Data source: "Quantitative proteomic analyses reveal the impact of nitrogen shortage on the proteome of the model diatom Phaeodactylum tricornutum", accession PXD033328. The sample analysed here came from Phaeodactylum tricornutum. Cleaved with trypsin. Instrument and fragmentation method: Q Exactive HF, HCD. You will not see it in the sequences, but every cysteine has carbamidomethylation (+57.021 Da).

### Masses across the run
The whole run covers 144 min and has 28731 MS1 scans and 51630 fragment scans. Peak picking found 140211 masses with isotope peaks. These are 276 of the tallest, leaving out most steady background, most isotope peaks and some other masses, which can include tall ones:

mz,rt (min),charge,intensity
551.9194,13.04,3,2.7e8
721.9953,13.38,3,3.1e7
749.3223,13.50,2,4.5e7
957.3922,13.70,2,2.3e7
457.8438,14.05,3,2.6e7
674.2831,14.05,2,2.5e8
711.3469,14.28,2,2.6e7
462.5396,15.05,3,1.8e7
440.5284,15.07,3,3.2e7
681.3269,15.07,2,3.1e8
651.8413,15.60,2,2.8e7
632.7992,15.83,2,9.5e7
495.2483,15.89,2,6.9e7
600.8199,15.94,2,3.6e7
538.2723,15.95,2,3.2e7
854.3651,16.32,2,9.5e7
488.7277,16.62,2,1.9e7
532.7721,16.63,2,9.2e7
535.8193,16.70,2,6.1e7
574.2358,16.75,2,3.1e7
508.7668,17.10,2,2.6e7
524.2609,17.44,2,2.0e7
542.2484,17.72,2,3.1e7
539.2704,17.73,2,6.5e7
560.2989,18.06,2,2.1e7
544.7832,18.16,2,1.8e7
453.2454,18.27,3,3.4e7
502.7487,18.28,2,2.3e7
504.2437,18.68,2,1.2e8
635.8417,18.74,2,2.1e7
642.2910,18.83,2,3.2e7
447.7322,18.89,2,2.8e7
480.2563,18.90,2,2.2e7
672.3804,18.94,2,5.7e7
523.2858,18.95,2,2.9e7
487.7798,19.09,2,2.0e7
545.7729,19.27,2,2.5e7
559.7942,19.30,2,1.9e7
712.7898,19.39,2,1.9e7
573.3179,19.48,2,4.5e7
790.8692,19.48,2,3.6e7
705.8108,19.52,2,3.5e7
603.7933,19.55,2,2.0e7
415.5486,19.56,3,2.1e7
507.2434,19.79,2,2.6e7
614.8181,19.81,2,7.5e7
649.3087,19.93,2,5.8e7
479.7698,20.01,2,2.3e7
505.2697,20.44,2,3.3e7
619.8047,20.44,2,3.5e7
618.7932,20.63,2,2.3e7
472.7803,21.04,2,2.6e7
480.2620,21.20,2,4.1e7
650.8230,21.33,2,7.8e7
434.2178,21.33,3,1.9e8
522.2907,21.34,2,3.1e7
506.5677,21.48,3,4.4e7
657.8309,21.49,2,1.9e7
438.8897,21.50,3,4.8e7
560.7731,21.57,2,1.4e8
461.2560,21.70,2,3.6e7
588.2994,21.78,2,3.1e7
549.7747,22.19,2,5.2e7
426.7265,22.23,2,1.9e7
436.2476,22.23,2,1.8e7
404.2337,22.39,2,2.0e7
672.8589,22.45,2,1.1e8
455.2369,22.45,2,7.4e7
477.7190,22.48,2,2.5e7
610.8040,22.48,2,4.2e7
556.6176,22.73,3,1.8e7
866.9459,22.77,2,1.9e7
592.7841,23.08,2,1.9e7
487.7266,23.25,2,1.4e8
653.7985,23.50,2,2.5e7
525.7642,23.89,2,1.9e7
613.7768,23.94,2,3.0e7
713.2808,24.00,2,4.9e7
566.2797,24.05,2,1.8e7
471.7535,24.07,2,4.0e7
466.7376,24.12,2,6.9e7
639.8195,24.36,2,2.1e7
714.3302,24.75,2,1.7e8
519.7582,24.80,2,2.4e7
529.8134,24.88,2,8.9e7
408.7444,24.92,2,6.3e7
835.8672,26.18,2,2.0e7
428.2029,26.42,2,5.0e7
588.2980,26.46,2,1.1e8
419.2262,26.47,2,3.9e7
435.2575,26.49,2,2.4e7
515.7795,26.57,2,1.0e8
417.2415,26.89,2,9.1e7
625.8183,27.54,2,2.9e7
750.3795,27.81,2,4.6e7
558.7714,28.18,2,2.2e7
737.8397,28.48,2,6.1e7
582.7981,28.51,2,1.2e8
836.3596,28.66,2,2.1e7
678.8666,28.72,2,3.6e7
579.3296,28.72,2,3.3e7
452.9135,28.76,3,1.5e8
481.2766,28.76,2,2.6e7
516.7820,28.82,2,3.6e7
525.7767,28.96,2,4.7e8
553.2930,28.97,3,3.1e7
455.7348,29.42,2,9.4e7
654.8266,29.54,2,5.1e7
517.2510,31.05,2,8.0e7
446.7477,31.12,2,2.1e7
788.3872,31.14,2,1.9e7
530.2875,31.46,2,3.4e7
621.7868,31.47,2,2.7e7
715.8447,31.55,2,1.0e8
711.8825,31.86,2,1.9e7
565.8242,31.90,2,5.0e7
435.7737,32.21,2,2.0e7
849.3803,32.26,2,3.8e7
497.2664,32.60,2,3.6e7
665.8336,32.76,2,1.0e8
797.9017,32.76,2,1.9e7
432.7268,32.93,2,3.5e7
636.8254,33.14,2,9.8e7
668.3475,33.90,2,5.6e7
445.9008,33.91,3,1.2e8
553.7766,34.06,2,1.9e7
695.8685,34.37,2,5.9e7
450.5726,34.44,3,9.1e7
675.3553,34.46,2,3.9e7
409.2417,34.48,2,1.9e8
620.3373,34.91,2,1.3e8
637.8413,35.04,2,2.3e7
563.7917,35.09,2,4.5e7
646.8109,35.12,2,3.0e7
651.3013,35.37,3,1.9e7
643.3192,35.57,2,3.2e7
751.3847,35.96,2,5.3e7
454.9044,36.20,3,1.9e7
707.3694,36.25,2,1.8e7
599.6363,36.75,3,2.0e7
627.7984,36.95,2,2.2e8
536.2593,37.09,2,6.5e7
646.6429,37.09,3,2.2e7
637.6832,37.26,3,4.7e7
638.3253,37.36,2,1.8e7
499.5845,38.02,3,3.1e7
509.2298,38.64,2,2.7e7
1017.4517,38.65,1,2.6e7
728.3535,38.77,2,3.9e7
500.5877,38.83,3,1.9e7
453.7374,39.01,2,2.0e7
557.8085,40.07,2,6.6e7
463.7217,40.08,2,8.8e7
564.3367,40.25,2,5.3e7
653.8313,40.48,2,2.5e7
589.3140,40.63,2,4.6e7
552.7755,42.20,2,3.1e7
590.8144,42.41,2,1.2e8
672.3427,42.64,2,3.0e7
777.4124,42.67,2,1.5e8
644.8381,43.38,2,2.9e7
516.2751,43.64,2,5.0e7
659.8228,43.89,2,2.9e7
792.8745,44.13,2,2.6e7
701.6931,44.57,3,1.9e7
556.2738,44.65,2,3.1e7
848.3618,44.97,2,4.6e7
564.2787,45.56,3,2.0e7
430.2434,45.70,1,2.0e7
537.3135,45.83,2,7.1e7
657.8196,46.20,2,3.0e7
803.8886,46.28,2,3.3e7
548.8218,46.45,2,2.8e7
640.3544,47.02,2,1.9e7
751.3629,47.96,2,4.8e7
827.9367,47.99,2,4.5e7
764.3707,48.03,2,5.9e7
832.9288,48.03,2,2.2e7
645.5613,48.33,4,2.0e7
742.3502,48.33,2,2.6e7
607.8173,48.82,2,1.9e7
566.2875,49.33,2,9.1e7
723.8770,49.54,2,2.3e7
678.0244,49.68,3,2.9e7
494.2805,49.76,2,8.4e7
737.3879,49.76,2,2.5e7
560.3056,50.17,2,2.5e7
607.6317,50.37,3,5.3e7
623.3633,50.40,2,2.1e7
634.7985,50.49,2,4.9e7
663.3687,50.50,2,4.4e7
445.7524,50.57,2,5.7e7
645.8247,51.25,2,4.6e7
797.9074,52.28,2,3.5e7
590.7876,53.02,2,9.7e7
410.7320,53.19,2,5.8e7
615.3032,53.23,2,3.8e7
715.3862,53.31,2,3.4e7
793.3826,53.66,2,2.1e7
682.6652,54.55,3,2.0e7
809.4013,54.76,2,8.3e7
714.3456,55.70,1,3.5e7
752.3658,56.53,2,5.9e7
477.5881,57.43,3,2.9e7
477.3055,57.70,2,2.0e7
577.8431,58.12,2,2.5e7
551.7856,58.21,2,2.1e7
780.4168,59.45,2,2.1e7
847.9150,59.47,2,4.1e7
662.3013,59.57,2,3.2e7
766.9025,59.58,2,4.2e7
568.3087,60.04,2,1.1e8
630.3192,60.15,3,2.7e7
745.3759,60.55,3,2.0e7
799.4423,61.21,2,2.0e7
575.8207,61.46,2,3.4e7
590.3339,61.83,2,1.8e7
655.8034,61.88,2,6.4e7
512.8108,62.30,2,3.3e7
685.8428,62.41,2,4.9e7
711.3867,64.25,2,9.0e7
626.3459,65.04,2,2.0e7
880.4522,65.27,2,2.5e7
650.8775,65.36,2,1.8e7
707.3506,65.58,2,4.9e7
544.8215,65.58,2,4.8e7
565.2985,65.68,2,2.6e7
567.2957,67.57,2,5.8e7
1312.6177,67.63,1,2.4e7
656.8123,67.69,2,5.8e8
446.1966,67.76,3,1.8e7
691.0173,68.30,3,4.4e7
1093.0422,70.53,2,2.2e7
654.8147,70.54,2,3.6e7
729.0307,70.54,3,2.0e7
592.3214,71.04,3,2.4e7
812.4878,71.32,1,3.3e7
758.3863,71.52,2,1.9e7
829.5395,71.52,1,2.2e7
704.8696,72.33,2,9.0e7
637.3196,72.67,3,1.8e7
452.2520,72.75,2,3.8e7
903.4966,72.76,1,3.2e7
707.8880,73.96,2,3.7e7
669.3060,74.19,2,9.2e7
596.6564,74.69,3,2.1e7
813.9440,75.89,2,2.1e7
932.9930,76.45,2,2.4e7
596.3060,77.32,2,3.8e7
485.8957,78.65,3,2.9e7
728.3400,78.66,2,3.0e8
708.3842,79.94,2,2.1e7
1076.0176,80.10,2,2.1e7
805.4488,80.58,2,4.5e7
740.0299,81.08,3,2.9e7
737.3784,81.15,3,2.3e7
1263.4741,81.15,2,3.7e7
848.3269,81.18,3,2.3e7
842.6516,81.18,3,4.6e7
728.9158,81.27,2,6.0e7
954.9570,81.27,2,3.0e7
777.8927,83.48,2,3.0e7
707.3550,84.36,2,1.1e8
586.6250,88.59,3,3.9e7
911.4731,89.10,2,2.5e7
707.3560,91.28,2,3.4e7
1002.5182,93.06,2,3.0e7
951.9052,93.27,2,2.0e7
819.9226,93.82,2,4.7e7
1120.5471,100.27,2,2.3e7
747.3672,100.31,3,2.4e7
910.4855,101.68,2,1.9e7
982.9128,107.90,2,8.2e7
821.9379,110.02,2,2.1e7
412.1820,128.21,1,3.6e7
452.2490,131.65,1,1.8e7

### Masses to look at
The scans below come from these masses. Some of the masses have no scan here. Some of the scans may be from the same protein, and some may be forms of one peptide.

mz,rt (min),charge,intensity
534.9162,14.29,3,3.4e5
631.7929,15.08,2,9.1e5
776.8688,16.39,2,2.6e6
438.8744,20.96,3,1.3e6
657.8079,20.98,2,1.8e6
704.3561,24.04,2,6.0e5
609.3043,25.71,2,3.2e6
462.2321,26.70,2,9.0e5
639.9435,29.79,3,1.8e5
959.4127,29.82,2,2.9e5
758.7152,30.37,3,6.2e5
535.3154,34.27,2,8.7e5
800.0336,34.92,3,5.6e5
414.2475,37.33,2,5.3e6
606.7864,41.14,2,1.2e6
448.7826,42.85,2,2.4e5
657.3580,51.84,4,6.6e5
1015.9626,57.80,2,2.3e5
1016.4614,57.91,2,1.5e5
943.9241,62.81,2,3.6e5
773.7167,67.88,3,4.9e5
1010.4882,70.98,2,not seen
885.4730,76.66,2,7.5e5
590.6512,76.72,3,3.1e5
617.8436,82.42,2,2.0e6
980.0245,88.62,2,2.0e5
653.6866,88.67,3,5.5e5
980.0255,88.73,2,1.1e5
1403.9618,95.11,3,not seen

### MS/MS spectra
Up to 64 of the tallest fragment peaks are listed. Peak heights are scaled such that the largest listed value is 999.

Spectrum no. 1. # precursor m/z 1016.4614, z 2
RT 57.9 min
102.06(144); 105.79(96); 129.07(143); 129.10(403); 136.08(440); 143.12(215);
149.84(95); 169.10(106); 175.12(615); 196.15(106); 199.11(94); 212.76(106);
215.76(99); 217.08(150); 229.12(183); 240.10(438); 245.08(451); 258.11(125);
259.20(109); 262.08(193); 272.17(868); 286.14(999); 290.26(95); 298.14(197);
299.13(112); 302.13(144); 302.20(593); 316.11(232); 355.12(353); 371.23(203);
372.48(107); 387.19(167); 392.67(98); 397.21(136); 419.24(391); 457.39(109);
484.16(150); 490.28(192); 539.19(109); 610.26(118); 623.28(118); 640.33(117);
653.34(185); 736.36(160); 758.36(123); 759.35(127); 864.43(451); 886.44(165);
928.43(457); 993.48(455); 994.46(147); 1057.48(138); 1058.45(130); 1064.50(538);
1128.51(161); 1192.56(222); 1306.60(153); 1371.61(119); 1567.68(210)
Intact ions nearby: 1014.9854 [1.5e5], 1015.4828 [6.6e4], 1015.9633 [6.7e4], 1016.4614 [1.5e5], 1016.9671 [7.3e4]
Marked peaks:
- 175.12: y1
- 272.17: y2
- 419.24: y3
- 490.28: y4
- 653.34: y5
- 928.43: y8
- 1057.48: y9
- 1128.51: y10
- 229.12: b2
- 286.14: b3
- 864.43: y8-CH4SO
- 993.48: y9-CH4SO
- 240.10: AEG-H2O internal
- 258.11: AEG internal
- 387.19: DGIT internal
- 102.06: imm. E
- 136.08: imm. Y
ID: IDGITCNQAEGAM(+15.99)YAFPR at M+2 85%; alternatively IDGITCN(+0.98)QAEGAM(+15.99)YAFPR at M+1 10%
Deamidation and a 13C precursor both add about 1 Da.
From: Aminotransferase class I/classII large domain-containing protein (PTTT1_LOCUS6045, A0A8J9SWB5)

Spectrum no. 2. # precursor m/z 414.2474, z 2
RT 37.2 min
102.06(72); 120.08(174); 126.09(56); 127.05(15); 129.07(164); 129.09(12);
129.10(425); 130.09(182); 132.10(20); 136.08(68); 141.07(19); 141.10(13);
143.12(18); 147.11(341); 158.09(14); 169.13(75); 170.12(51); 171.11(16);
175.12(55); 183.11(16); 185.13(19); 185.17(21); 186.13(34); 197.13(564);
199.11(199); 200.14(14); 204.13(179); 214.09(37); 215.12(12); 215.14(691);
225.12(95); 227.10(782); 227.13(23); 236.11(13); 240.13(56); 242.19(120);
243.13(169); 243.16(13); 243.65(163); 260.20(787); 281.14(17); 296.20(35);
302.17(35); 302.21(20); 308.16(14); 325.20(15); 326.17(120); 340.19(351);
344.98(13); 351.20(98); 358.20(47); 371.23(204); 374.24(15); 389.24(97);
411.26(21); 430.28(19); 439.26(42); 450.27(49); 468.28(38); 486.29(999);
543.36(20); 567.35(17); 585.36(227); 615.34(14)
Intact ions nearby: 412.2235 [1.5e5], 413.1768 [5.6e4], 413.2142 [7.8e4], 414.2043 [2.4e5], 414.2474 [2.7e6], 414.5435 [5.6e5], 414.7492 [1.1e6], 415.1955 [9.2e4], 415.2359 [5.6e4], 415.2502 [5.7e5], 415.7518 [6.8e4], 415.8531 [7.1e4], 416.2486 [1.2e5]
Marked peaks:
- 147.11: y1
- 260.20: y2
- 389.24: y3
- 486.29: y4
- 243.65: y4++
- 585.36: y5
- 243.13: b2
- 439.26: b4
- 129.10: y1-H2O
- 130.09: y1-NH3
- 242.19: y2-H2O
- 371.23: y3-H2O
- 468.28: y4-H2O
- 567.35: y5-H2O
- 225.12: b2-H2O
- 102.06: a1
- 215.14: a2
- 411.26: a4
- 169.13: VP-CO internal
- 197.13: VP internal
- 199.11: PE-CO internal
- 227.10: PE internal
- 308.16: VPE-H2O internal
- 326.17: VPE internal
- 340.19: PEL internal
ID: EIVPELK 85%; alternatively anything else 15%
From: Phosphoglycerate mutase (PGAM_6, B7FU06)

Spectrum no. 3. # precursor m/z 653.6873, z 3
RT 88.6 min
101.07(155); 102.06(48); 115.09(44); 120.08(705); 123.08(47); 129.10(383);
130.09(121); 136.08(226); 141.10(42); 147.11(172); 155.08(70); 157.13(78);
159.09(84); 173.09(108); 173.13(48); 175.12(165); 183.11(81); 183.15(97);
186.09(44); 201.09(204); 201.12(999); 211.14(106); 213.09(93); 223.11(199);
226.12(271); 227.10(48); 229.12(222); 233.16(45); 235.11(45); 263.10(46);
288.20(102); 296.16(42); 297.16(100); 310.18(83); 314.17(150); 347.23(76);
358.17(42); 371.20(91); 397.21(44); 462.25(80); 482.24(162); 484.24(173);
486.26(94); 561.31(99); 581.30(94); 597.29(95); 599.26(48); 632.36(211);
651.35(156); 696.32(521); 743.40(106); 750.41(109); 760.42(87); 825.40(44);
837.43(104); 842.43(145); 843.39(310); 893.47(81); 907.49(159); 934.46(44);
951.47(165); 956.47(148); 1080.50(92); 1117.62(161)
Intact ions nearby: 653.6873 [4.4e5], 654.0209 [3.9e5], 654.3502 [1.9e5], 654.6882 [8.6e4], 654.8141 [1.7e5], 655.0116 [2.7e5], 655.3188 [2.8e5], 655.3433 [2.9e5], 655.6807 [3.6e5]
Marked peaks:
- 147.11: y1
- 347.23: y3
- 462.25: y4
- 632.36: y6
- 760.42: y7
- 907.49: y8
- 1117.62: y10
- 229.12: b2
- 842.43: b7
- 129.10: y1-H2O
- 130.09: y1-NH3
- 743.40: y7-NH3
- 825.40: b7-NH3
- 201.12: a2
- 486.26: EDKI internal
- 101.07: imm. Q
- 102.06: imm. E
- 120.08: imm. F
ID: DLQEDKIPLFQAVDTVK 99%
From: Argininosuccinate lyase (PHATRDRAFT_34526, B7FV31)

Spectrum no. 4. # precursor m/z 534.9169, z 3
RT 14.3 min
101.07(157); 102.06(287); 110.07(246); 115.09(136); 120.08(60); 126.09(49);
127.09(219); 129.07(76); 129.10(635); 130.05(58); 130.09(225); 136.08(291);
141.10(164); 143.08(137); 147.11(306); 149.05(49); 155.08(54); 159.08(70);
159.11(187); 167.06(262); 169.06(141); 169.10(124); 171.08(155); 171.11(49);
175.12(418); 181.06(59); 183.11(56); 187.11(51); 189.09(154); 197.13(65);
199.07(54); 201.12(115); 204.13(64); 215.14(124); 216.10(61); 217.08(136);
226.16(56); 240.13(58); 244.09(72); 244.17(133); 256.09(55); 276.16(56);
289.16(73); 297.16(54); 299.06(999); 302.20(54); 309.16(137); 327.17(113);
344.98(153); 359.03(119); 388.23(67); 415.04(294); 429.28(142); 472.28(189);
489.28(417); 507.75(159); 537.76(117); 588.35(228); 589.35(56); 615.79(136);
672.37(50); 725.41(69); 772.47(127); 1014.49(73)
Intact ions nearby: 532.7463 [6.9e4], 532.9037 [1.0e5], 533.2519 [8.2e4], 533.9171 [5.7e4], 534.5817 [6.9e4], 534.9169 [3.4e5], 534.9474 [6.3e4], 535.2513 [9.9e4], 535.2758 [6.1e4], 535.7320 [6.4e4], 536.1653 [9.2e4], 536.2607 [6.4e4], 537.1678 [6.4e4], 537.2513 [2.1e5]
Marked peaks:
- 175.12: y1
- 289.16: y3
- 388.23: y4
- 489.28: y5
- 588.35: y6
- 725.41: y7
- 1014.49: y10
- 507.75: y10++
- 615.79: y12++
- 169.06: b2-H2O
- 256.09: b3-H2O
- 102.06: a1
- 159.08: a2
- 110.07: imm. H
ID: EGSVSESSDHVTVGGR 99%
From: Uncharacterized protein (PHATRDRAFT_47256, B7G3R5)

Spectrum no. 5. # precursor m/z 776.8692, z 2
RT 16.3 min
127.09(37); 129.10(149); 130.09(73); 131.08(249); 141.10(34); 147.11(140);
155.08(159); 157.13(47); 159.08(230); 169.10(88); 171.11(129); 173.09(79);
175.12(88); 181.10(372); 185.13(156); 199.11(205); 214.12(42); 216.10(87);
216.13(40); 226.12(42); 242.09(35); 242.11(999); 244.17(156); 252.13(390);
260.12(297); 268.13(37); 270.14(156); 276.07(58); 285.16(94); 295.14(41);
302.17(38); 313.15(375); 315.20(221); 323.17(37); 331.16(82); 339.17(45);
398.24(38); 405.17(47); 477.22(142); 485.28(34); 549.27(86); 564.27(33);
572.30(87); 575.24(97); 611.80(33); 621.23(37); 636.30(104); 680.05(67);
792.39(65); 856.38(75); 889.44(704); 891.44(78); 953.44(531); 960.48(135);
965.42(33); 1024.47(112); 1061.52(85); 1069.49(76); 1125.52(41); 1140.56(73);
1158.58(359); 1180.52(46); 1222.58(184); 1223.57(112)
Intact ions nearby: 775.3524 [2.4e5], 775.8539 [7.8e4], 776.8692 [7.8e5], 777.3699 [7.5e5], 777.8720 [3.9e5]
Marked peaks:
- 147.11: y1
- 315.20: y3
- 549.27: y5
- 636.30: y6
- 856.38: y8
- 953.44: y9
- 477.22: y9++
- 1024.47: y10
- 1125.52: y11
- 1222.58: y12
- 611.80: y12++
- 159.08: b2
- 260.12: b3
- 331.16: b4
- 129.10: y1-H2O
- 130.09: y1-NH3
- 398.24: y4-CH4SO
- 572.30: y6-CH4SO
- 792.39: y8-CH4SO
- 889.44: y9-CH4SO
- 1061.52: y11-CH4SO
- 1158.58: y12-CH4SO
- 242.11: b3-H2O
- 313.15: b4-H2O
- 131.08: a2
- 127.09: PG-CO internal
- 141.10: AP-CO internal
- 155.08: PG internal
- 169.10: AP internal
- 171.11: PT-CO internal
- 173.09: AT internal
- 181.10: PT-H2O internal
- 199.11: PT internal
- 226.12: APG internal
- 252.13: TAP-H2O internal
- 270.14: TAP internal
- 405.17: PGYS internal
ID: SATAPTAPGYSSM(+15.99)PAK 99%
From: Uncharacterized protein (PHATRDRAFT_49957, B7GCF7)

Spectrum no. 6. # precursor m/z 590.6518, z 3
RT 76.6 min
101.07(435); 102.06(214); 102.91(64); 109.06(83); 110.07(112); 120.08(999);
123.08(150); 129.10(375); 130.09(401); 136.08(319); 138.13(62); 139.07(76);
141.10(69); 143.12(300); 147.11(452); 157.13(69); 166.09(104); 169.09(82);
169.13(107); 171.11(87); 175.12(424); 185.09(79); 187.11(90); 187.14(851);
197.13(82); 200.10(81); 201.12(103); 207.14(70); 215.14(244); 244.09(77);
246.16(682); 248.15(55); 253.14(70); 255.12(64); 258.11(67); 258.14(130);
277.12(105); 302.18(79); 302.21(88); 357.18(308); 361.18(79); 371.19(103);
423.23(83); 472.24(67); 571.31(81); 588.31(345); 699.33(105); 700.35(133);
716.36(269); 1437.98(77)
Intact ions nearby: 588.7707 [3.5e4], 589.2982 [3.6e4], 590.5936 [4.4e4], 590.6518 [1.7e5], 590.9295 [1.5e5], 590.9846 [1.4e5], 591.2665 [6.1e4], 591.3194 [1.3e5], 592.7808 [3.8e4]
Marked peaks:
- 175.12: y1
- 246.16: y2
- 361.18: y3
- 588.31: y5
- 357.18: b3
- 571.31: b5
- 699.33: y6-NH3
- 201.12: a2
- 101.07: imm. Q
- 102.06: imm. E
ID: LDQLTLEQLQNIDAR 99%
From: Argininosuccinate lyase (PHATRDRAFT_34526, B7FV31)

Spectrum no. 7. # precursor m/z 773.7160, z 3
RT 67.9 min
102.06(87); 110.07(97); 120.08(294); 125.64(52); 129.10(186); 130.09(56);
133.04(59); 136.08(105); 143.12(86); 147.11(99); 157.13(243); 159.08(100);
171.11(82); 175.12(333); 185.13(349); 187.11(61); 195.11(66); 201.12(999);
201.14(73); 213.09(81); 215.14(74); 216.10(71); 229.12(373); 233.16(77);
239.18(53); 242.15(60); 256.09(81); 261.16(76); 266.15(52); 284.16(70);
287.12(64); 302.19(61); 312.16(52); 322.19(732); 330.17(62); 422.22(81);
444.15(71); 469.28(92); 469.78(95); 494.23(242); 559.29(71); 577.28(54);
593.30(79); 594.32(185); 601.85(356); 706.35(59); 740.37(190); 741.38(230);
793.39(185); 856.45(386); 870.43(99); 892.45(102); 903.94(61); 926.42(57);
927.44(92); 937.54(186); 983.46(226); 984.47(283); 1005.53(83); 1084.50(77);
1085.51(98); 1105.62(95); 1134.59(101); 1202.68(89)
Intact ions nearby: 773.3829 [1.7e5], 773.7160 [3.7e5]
Marked peaks:
- 147.11: y1
- 422.22: y4
- 559.29: y5
- 706.35: y6
- 793.39: y7
- 892.45: y8
- 1005.53: y9
- 1134.59: y10
- 185.13: b2
- 129.10: y1-H2O
- 130.09: y1-NH3
- 983.46: b18-H2O++
- 157.13: a2
- 312.16: VET-H2O internal
- 330.17: VET internal
- 444.15: PGCE internal
- 102.06: imm. E
- 110.07: imm. H
- 120.08: imm. F
- 133.04: imm. C(cam)
ID: IAVETPGCENLELVSFHSTSK at M+1 85%; alternatively anything else 15%
From: Aminotransferase class I/classII large domain-containing protein (PTTT1_LOCUS6045, A0A8J9SWB5)

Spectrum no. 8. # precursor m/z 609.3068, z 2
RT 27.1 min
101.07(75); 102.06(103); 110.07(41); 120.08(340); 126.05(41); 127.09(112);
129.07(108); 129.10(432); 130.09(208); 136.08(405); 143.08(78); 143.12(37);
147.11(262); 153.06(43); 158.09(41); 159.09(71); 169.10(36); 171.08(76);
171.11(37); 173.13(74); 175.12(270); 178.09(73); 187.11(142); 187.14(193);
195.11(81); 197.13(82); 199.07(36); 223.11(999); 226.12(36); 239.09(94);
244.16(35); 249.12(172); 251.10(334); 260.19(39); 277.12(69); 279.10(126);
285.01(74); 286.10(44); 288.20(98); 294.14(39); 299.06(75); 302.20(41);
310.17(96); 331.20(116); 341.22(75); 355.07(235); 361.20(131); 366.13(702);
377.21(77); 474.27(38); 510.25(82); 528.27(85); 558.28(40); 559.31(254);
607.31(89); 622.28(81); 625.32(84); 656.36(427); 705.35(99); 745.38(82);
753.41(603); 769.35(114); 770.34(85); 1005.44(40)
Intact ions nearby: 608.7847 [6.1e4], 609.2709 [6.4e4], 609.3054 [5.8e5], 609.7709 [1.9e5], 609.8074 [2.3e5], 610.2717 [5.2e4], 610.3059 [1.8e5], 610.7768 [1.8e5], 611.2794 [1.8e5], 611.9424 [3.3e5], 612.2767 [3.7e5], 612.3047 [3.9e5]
Marked peaks:
- 147.11: y1
- 559.31: y5
- 656.36: y6
- 753.41: y7
- 377.21: y7++
- 251.10: b2
- 366.13: b3
- 129.10: y1-H2O
- 130.09: y1-NH3
- 223.11: a2
- 195.11: PP internal
- 197.13: VP internal
- 279.10: YD internal
- 510.25: PPTVD internal
- 607.31: PPPTVD internal
- 136.08: imm. Y
ID: SYDVPPPTVDK 99%
From: Phosphoglycerate mutase (PGAM_6, B7FU06)

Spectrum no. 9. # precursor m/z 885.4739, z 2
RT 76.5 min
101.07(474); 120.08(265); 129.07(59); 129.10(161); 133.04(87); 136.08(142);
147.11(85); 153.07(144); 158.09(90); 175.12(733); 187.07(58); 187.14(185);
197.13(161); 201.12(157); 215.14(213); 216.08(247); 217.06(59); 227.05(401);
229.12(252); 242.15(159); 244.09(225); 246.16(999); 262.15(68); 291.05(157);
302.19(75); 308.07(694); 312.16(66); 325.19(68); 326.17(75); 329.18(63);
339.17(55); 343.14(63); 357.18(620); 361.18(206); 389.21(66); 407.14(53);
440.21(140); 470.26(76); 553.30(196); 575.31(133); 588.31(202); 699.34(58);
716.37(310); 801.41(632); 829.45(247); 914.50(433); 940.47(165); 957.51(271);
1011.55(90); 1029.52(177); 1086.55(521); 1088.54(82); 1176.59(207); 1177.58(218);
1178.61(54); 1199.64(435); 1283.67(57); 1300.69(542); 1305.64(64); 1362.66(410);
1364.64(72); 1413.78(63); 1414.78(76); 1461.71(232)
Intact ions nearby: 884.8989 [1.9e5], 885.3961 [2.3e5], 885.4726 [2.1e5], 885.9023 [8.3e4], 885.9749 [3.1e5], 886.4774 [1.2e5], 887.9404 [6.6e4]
Same neutral mass as scan 6, at another charge and at about the same time. Recurring here: scan 6's b3, y1, y2, y3 and y5.
Marked peaks:
- 175.12: y1
- 246.16: y2
- 361.18: y3
- 588.31: y5
- 716.37: y6
- 829.45: y7
- 957.51: y8
- 1086.55: y9
- 1199.64: y10
- 1300.69: y11
- 1413.78: y12
- 229.12: b2
- 357.18: b3
- 470.26: b4
- 158.09: y1-NH3
- 699.34: y6-NH3
- 940.47: y8-NH3
- 1283.67: y11-NH3
- 339.17: b3-H2O
- 553.30: b5-H2O
- 201.12: a2
- 329.18: a3
- 187.07: DA internal
- 187.14: LT-CO internal
- 197.13: LT-H2O internal
- 215.14: LT internal
- 242.15: QL internal
- 244.09: DQ internal
- 101.07: imm. Q
- 1414.78: y12 isotope
ID: LDQLTLEQLQNIDAR 99%
From: Argininosuccinate lyase (PHATRDRAFT_34526, B7FV31)

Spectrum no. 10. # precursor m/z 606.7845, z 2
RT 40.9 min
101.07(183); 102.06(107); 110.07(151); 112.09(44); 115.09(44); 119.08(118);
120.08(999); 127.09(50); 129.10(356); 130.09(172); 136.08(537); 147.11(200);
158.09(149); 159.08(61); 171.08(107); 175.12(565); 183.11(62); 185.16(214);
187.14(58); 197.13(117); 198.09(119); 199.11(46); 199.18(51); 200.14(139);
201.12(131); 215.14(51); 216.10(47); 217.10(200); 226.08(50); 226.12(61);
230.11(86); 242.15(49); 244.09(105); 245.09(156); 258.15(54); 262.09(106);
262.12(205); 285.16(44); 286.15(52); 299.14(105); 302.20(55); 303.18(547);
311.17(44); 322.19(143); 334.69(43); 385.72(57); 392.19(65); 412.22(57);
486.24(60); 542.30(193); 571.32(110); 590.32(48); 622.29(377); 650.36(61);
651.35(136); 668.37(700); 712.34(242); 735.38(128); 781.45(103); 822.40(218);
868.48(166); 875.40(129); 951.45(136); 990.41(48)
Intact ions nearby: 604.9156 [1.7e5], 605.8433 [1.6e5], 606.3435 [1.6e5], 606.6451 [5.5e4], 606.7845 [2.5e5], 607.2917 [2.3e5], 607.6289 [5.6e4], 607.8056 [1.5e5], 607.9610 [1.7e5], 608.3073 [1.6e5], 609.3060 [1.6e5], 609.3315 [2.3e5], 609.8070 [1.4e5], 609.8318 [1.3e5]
Marked peaks:
- 175.12: y1
- 303.18: y2
- 622.29: y5
- 735.38: y6
- 822.40: y7
- 951.45: y8
- 262.12: b2
- 158.09: y1-NH3
- 286.15: y2-NH3
- 245.09: b2-NH3
- 258.15: SIG internal
- 101.07: imm. Q
- 102.06: imm. E
- 112.09: imm. R-NH3
- 120.08: imm. F
ID: FNESIGFDQR 99%
From: Argininosuccinate lyase (PHATRDRAFT_34526, B7FV31)

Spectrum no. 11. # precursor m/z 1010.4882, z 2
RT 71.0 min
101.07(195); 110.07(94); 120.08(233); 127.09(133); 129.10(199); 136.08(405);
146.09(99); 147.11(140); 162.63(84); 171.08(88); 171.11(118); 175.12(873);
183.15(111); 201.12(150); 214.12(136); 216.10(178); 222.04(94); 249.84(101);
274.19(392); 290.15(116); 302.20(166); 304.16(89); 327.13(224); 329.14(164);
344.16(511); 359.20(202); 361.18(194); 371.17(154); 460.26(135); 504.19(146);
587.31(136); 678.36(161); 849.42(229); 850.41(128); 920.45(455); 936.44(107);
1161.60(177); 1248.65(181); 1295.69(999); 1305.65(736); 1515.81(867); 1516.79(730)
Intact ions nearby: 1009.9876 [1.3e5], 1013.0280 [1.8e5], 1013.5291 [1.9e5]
Marked peaks:
- 175.12: y1
- 290.15: y2
- 460.26: y4
- 678.36: y6
- 849.42: y8
- 920.45: y9
- 1161.60: y12
- 1248.65: y13
- 1305.65: y14
- 1515.81: y16
- 216.10: b2
- 344.16: b3
- 504.19: b4
- 327.13: b3-NH3
- 171.11: LG internal
- 371.17: CPL internal
- 101.07: imm. Q
- 120.08: imm. F
ID: TNQCPLGSGALAGNAFGIDR at M+1 99%
From: Argininosuccinate lyase (PHATRDRAFT_34526, B7FV31)

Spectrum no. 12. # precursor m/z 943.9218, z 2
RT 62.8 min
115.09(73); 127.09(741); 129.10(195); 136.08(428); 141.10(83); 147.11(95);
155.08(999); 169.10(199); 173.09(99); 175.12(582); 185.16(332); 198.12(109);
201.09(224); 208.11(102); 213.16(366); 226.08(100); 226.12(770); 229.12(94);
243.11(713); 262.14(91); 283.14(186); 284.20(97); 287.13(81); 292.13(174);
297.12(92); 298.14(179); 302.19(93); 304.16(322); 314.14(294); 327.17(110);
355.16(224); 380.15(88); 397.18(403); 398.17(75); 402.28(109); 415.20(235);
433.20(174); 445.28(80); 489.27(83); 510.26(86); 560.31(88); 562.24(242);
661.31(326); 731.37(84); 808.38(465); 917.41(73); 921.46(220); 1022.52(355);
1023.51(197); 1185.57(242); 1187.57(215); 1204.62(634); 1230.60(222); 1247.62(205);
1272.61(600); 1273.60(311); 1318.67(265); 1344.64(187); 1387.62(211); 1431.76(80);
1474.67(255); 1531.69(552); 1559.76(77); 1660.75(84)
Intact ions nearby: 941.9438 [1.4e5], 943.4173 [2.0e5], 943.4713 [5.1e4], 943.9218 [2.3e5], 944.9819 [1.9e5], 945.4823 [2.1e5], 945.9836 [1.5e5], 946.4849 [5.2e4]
Marked peaks:
- 175.12: y1
- 304.16: y2
- 433.20: y3
- 562.24: y4
- 661.31: y5
- 808.38: y6
- 921.46: y7
- 1022.52: y8
- 1185.57: y9
- 1272.61: y10
- 1387.62: y11
- 1474.67: y12
- 1531.69: y13
- 1660.75: y14
- 155.08: b2
- 226.12: b3
- 355.16: b4
- 287.13: y2-NH3
- 415.20: y3-H2O
- 208.11: b3-H2O
- 127.09: a2
- 198.12: a3
- 327.17: a4
- 141.10: PA-CO internal
- 169.10: PA internal
- 173.09: AE-CO internal
- 201.09: AE internal
- 229.12: VE internal
- 298.14: PAE internal
- 136.08: imm. Y
ID: GPAEGSDSYTLFVEEER at M+1 99%
From: Aminotransferase class I/classII large domain-containing protein (PTTT1_LOCUS6045, A0A8J9SWB5)

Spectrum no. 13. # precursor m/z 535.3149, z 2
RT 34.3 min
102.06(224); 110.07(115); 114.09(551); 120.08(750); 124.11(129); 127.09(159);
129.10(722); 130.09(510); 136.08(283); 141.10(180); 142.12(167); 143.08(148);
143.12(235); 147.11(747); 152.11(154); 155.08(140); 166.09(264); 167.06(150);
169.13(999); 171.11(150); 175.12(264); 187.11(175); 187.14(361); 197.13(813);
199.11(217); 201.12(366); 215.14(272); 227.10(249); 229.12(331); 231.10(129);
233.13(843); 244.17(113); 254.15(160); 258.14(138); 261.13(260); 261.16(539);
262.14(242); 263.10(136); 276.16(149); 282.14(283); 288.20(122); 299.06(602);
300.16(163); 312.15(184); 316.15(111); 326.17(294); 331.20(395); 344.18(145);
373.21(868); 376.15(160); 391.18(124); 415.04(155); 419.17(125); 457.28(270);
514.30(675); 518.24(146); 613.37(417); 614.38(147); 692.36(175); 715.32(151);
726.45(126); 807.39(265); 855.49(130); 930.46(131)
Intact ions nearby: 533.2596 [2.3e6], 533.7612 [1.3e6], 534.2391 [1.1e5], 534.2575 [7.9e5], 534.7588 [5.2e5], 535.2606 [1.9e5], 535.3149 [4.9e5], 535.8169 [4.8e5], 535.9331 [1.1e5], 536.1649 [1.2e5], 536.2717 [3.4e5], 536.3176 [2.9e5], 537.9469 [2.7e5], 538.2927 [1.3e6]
Marked peaks:
- 147.11: y1
- 261.16: y3
- 457.28: y5
- 514.30: y6
- 726.45: y8
- 855.49: y9
- 215.14: b2
- 344.18: b3
- 613.37: b6
- 129.10: y1-H2O
- 130.09: y1-NH3
- 187.11: y2-NH3
- 197.13: b2-H2O
- 326.17: b3-H2O
- 187.14: a2
- 254.15: VGP internal
- 102.06: imm. E
ID: LTEIVGPVGGK 99%
From: Argininosuccinate lyase (PHATRDRAFT_34526, B7FV31)

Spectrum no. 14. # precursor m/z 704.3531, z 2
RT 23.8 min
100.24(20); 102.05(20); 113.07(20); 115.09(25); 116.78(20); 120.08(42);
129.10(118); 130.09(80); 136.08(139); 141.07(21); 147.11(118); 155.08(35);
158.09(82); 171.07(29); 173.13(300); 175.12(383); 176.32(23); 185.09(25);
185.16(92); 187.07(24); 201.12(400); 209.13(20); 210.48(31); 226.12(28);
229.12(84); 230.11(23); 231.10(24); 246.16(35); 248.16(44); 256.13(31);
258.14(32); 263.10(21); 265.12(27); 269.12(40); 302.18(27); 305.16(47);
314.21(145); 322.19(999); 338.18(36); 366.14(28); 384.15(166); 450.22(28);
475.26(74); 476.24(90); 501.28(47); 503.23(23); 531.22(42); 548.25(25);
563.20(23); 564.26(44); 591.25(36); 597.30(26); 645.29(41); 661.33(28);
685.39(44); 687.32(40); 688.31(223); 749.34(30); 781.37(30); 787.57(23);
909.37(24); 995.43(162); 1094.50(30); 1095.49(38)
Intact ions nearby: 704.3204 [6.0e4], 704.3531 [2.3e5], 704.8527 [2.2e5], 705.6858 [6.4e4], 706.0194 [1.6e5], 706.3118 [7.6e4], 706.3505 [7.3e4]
Marked peaks:
- 147.11: y1
- 248.16: y2
- 450.22: y4
- 564.26: y5
- 995.43: y9
- 1094.50: y10
- 201.12: b2
- 314.21: b3
- 129.10: y1-H2O
- 130.09: y1-NH3
- 173.13: a2
- 102.05: imm. E
ID: SLLVSTNENSDTK 99%
From: Uncharacterized protein (PTTT1_LOCUS21533, A0A8J9SVF7)

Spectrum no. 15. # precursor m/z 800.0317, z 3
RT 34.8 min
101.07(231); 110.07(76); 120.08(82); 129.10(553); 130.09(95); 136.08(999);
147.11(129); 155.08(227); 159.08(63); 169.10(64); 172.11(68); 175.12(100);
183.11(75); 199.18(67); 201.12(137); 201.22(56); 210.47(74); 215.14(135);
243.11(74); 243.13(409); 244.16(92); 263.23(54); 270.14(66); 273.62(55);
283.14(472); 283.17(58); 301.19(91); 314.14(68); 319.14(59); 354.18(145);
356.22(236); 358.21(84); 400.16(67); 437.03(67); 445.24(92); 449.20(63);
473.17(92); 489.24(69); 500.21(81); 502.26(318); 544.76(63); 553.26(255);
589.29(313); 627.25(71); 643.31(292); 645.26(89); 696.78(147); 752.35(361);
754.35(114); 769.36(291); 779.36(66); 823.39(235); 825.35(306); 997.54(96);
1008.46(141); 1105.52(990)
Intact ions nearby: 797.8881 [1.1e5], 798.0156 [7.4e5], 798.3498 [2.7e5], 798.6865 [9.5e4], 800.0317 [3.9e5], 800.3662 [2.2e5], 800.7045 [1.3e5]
Marked peaks:
- 147.11: y1
- 301.19: y3
- 358.21: y4
- 445.24: y5
- 502.26: y6
- 589.29: y7
- 752.35: y8
- 823.39: y9
- 1008.46: y11
- 1105.52: y12
- 553.26: y12++
- 159.08: b2
- 645.26: b9
- 129.10: y1-H2O
- 130.09: y1-NH3
- 544.76: y12-NH3++
- 769.36: y16-H2O++
- 627.25: b9-H2O
- 825.35: b11-H2O
- 155.08: PG internal
- 183.11: SL-H2O internal
- 201.12: SL internal
- 283.14: PGQ internal
- 354.18: PGQA internal
- 449.20: SPTY internal
- 101.07: imm. Q
- 136.08: imm. Y
ID: ASNGGGGGSPTYSSLPGQAYSGSGPGK 90%
From: Uncharacterized protein (PHATRDRAFT_49957, B7GCF7)

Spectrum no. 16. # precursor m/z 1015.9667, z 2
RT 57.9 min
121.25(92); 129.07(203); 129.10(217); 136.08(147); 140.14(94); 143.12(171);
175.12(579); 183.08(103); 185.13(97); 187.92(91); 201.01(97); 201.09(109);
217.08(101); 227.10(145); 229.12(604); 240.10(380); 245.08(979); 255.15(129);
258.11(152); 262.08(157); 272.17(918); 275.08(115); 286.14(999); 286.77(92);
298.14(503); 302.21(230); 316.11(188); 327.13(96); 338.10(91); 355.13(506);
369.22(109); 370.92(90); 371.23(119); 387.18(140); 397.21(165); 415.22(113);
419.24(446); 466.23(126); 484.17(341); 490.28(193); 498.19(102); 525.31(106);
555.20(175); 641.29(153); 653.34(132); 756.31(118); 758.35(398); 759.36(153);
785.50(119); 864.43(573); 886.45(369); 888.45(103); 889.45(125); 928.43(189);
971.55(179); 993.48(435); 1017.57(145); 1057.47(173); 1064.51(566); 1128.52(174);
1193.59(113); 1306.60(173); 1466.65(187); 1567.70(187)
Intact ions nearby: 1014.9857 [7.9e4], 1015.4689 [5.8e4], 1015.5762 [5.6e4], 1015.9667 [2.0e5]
Marked peaks:
- 175.12: y1
- 272.17: y2
- 419.24: y3
- 490.28: y4
- 653.34: y5
- 928.43: y8
- 1057.47: y9
- 1128.52: y10
- 229.12: b2
- 286.14: b3
- 255.15: y2-NH3
- 864.43: y8-CH4SO
- 993.48: y9-CH4SO
- 1064.51: y10-CH4SO
- 1466.65: y13-CH4SO
- 1567.70: y14-CH4SO
- 240.10: AEG-H2O internal
- 258.11: AEG internal
- 387.18: DGIT internal
- 136.08: imm. Y
ID: IDGITCNQAEGAM(+15.99)YAFPR at M+1 95%
From: Aminotransferase class I/classII large domain-containing protein (PTTT1_LOCUS6045, A0A8J9SWB5)

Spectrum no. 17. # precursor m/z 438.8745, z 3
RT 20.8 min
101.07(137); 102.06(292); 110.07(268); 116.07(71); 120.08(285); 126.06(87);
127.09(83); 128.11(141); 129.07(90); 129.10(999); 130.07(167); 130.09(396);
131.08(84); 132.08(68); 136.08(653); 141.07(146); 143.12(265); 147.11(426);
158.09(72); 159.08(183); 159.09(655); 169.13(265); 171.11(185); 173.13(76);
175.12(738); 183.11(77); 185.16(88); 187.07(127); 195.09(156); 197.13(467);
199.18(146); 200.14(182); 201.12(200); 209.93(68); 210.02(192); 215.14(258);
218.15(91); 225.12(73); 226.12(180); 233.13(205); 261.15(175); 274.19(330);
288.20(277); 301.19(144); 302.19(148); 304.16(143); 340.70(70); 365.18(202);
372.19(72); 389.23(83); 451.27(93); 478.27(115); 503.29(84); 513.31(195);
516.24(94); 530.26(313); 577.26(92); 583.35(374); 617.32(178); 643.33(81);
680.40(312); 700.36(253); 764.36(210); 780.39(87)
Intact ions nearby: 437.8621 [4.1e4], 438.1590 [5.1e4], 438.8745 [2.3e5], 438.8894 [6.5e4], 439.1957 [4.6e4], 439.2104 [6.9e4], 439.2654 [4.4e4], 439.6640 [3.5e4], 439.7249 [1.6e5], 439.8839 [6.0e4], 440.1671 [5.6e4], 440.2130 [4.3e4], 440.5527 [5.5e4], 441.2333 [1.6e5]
Marked peaks:
- 147.11: y1
- 261.15: y2
- 131.08: y2++
- 617.32: y5
- 195.09: b2
- 129.10: y1-H2O
- 130.09: y1-NH3
- 372.19: y3-H2O
- 102.06: imm. E
- 110.07: imm. H
- 159.09: imm. W
ID: HGESTWNLENK 98%
From: Phosphoglycerate mutase (PGAM_6, B7FU06)

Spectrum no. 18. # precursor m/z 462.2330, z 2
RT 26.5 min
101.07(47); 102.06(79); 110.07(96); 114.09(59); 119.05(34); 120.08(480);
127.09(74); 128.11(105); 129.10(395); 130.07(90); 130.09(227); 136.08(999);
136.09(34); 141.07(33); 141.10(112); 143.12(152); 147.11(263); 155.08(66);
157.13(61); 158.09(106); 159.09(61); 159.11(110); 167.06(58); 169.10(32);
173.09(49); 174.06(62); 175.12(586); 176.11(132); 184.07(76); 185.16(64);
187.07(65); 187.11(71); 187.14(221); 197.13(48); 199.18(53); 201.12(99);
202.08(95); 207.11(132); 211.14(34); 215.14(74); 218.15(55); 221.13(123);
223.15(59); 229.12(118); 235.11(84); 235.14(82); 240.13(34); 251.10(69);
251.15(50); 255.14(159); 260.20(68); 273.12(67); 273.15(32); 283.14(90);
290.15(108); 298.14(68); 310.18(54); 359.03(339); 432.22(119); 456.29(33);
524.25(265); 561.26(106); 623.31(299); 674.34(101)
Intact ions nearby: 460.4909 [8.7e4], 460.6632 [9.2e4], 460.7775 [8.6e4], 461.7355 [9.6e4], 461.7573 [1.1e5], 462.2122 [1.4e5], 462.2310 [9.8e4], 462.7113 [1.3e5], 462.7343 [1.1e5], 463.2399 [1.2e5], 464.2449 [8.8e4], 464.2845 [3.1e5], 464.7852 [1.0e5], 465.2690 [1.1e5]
Marked peaks:
- 175.12: y1
- 290.15: y2
- 524.25: y4
- 623.31: y5
- 202.08: b3
- 158.09: y1-NH3
- 273.12: y2-NH3
- 184.07: b3-H2O
- 283.14: b4-H2O
- 120.08: imm. F
ID: GGSVVSFN(+0.98)R 99%
From: Uncharacterized protein (PHATRDRAFT_49957, B7GCF7)

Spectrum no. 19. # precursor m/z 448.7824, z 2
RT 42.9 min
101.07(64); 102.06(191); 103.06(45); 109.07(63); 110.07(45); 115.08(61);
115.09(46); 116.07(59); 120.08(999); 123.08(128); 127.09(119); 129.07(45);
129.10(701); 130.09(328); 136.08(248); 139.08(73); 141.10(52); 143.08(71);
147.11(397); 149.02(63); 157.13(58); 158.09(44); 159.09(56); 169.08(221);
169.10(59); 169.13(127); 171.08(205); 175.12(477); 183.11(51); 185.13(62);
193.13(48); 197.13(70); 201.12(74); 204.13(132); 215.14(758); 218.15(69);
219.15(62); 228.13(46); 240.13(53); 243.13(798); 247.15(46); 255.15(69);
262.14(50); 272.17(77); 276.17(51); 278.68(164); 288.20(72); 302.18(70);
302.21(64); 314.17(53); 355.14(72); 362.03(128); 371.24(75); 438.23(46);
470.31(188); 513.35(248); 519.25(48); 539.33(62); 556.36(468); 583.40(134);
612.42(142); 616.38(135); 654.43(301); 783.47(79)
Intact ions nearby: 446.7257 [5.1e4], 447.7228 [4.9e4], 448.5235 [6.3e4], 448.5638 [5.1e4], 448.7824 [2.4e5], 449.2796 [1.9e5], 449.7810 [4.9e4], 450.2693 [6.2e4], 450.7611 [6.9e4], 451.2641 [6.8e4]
Marked peaks:
- 175.12: y1
- 272.17: y2
- 371.24: y3
- 470.31: y4
- 583.40: y5
- 654.43: y6
- 783.47: y7
- 243.13: b2
- 314.17: b3
- 158.09: y1-NH3
- 255.15: y2-NH3
- 215.14: a2
- 102.06: imm. E
ID: LEAIVVPR 99%
From: Cwf19-like C-terminal domain-containing protein (PHATRDRAFT_44735, B7FVG2)

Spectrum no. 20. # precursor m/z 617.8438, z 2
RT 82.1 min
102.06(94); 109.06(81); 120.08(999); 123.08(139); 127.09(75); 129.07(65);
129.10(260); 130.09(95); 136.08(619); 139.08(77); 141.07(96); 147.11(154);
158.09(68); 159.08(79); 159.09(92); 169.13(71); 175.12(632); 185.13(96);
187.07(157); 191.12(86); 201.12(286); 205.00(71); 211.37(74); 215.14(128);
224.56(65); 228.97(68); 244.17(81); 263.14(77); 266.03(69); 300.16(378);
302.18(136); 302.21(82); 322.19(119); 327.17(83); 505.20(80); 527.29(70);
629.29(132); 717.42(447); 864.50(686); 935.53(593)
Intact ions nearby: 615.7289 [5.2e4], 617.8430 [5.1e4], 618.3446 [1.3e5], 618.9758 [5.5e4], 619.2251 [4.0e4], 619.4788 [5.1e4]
Marked peaks:
- 175.12: y1
- 717.42: y6
- 864.50: y7
- 935.53: y8
- 187.07: b2
- 300.16: b3
- 158.09: y1-NH3
- 159.08: a2
- 185.13: IA internal
- 201.12: SL internal
- 120.08: imm. F
ID: ADIAFTSLLQR 99%
From: Phosphoglycerate mutase (PGAM_6, B7FU06)

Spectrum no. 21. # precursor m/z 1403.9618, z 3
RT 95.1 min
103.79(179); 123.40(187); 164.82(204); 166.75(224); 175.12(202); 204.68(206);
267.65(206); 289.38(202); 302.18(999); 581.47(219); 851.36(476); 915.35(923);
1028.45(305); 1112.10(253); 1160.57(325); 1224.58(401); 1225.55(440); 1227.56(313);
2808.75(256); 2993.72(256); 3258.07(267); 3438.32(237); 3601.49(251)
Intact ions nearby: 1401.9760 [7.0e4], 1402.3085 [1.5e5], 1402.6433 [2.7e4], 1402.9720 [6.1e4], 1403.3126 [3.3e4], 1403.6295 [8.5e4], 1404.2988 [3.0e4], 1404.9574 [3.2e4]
Marked peaks: none
ID: no reliable match

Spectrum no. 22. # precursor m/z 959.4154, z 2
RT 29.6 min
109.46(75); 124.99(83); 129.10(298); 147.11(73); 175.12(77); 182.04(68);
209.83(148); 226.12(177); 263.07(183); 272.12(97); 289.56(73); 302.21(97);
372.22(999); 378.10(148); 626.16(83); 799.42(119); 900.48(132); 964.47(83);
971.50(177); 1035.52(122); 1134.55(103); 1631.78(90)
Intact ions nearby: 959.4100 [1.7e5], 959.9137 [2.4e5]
Marked peaks:
- 147.11: y1
- 372.22: y3
- 964.47: y9
- 1035.52: y10
- 272.12: b3
- 799.42: y8-CH4SO
- 900.48: y9-CH4SO
- 129.10: a2
- 226.12: PQ internal
- 263.07: DM(+15.99) internal
- 378.10: DM(+15.99)D internal
ID: GVDM(+15.99)DDAYATGSSLM(+15.99)PQK 90%
From: Argininosuccinate lyase (PHATRDRAFT_34526, B7FV31)

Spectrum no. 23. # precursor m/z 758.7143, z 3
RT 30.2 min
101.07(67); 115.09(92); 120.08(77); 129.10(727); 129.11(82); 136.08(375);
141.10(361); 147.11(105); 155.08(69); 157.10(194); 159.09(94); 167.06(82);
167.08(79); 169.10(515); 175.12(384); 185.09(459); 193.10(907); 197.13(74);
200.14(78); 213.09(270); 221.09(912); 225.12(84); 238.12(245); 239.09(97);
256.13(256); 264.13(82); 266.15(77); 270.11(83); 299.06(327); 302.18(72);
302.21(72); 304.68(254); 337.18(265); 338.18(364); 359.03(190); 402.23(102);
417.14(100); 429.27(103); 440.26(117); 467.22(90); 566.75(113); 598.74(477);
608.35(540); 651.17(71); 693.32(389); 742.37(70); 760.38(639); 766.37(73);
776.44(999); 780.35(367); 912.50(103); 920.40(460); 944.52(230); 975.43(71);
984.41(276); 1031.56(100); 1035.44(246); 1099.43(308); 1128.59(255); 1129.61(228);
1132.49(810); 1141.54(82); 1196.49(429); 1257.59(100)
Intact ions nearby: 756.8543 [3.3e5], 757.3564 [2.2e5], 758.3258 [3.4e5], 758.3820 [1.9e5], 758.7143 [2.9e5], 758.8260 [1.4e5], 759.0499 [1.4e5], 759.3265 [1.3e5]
Marked peaks:
- 175.12: y1
- 440.26: y4
- 608.35: y6
- 304.68: y6++
- 776.44: y8
- 944.52: y10
- 1031.56: y11
- 256.13: b3
- 238.12: b3-H2O
- 266.15: PAP internal
- 337.18: PAPA internal
- 129.11: imm. R
- 136.08: imm. Y
ID: ASPAPASSAYGGGAPSPAPAPAPAPR at M+1 90%
From: Uncharacterized protein (PHATRDRAFT_49957, B7GCF7)

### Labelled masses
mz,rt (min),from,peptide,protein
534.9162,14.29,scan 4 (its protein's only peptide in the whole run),EGSVSESSDHVTVGGR,Uncharacterized protein (B7G3R5) (rests on one peptide)
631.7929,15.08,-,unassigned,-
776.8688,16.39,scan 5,SATAPTAPGYSSM(+15.99)PAK,Uncharacterized protein (B7GCF7)
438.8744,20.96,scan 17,HGESTWNLENK,Phosphoglycerate mutase (B7FU06)
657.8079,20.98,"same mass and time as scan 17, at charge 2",HGESTWNLENK,Phosphoglycerate mutase (B7FU06)
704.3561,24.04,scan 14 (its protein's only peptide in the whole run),SLLVSTNENSDTK,Uncharacterized protein (A0A8J9SVF7) (rests on one peptide)
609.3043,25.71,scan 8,SYDVPPPTVDK,Phosphoglycerate mutase (B7FU06)
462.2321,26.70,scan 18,GGSVVSFN(+0.98)R,Uncharacterized protein (B7GCF7)
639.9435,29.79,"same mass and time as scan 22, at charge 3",GVDM(+15.99)DDAYATGSSLM(+15.99)PQK,Argininosuccinate lyase (B7FV31)
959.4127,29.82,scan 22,GVDM(+15.99)DDAYATGSSLM(+15.99)PQK,Argininosuccinate lyase (B7FV31)
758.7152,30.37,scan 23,ASPAPASSAYGGGAPSPAPAPAPAPR at M+1,Uncharacterized protein (B7GCF7)
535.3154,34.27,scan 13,LTEIVGPVGGK,Argininosuccinate lyase (B7FV31)
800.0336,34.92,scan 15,ASNGGGGGSPTYSSLPGQAYSGSGPGK,Uncharacterized protein (B7GCF7)
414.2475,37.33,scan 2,EIVPELK,Phosphoglycerate mutase (B7FU06)
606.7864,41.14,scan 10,FNESIGFDQR,Argininosuccinate lyase (B7FV31)
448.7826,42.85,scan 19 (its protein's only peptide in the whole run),LEAIVVPR,Cwf19-like C-terminal domain-containing protein (B7FVG2) (rests on one peptide)
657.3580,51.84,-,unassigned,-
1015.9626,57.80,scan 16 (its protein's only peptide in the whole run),IDGITCNQAEGAM(+15.99)YAFPR at M+1,Aminotransferase class I/classII large domain-containing protein (A0A8J9SWB5) (rests on one peptide)
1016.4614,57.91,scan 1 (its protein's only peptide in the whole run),IDGITCNQAEGAM(+15.99)YAFPR at M+2,Aminotransferase class I/classII large domain-containing protein (A0A8J9SWB5) (rests on one peptide)
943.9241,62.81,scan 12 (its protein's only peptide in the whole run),GPAEGSDSYTLFVEEER at M+1,Aminotransferase class I/classII large domain-containing protein (A0A8J9SWB5) (rests on one peptide)
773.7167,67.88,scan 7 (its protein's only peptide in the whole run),IAVETPGCENLELVSFHSTSK at M+1,Aminotransferase class I/classII large domain-containing protein (A0A8J9SWB5) (rests on one peptide)
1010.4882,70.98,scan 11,TNQCPLGSGALAGNAFGIDR at M+1,Argininosuccinate lyase (B7FV31)
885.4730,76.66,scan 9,LDQLTLEQLQNIDAR,Argininosuccinate lyase (B7FV31)
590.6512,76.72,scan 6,LDQLTLEQLQNIDAR,Argininosuccinate lyase (B7FV31)
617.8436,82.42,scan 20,ADIAFTSLLQR,Phosphoglycerate mutase (B7FU06)
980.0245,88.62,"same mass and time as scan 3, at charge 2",DLQEDKIPLFQAVDTVK,Argininosuccinate lyase (B7FV31)
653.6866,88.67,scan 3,DLQEDKIPLFQAVDTVK,Argininosuccinate lyase (B7FV31)
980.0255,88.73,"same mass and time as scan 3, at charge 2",DLQEDKIPLFQAVDTVK,Argininosuccinate lyase (B7FV31)
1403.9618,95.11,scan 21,unassigned,-

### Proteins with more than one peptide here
- Scans 1, 7, 12 and 16: 3 peptides of Aminotransferase class I/classII large domain-containing protein (PTTT1_LOCUS6045, A0A8J9SWB5). These scans cover residues 262-282, 332-348 and 368-385 of its 464 residues.
- Scans 2, 8, 17 and 20: 4 peptides of Phosphoglycerate mutase (PGAM_6, B7FU06). These scans cover residues 37-47, 78-88, 144-154 and 193-199 of its 282 residues.
- Scans 3, 6, 9, 10, 11, 13 and 22: 6 peptides of Argininosuccinate lyase (PHATRDRAFT_34526, B7FV31). These scans cover residues 4-13, 76-86, 174-193, 248-265, 302-318 and 383-397 of its 440 residues.
- Scans 5, 15, 18 and 23: 4 peptides of Uncharacterized protein (PHATRDRAFT_49957, B7GCF7). These scans cover residues 86-101, 273-299, 471-479 and 534-559 of its 583 residues.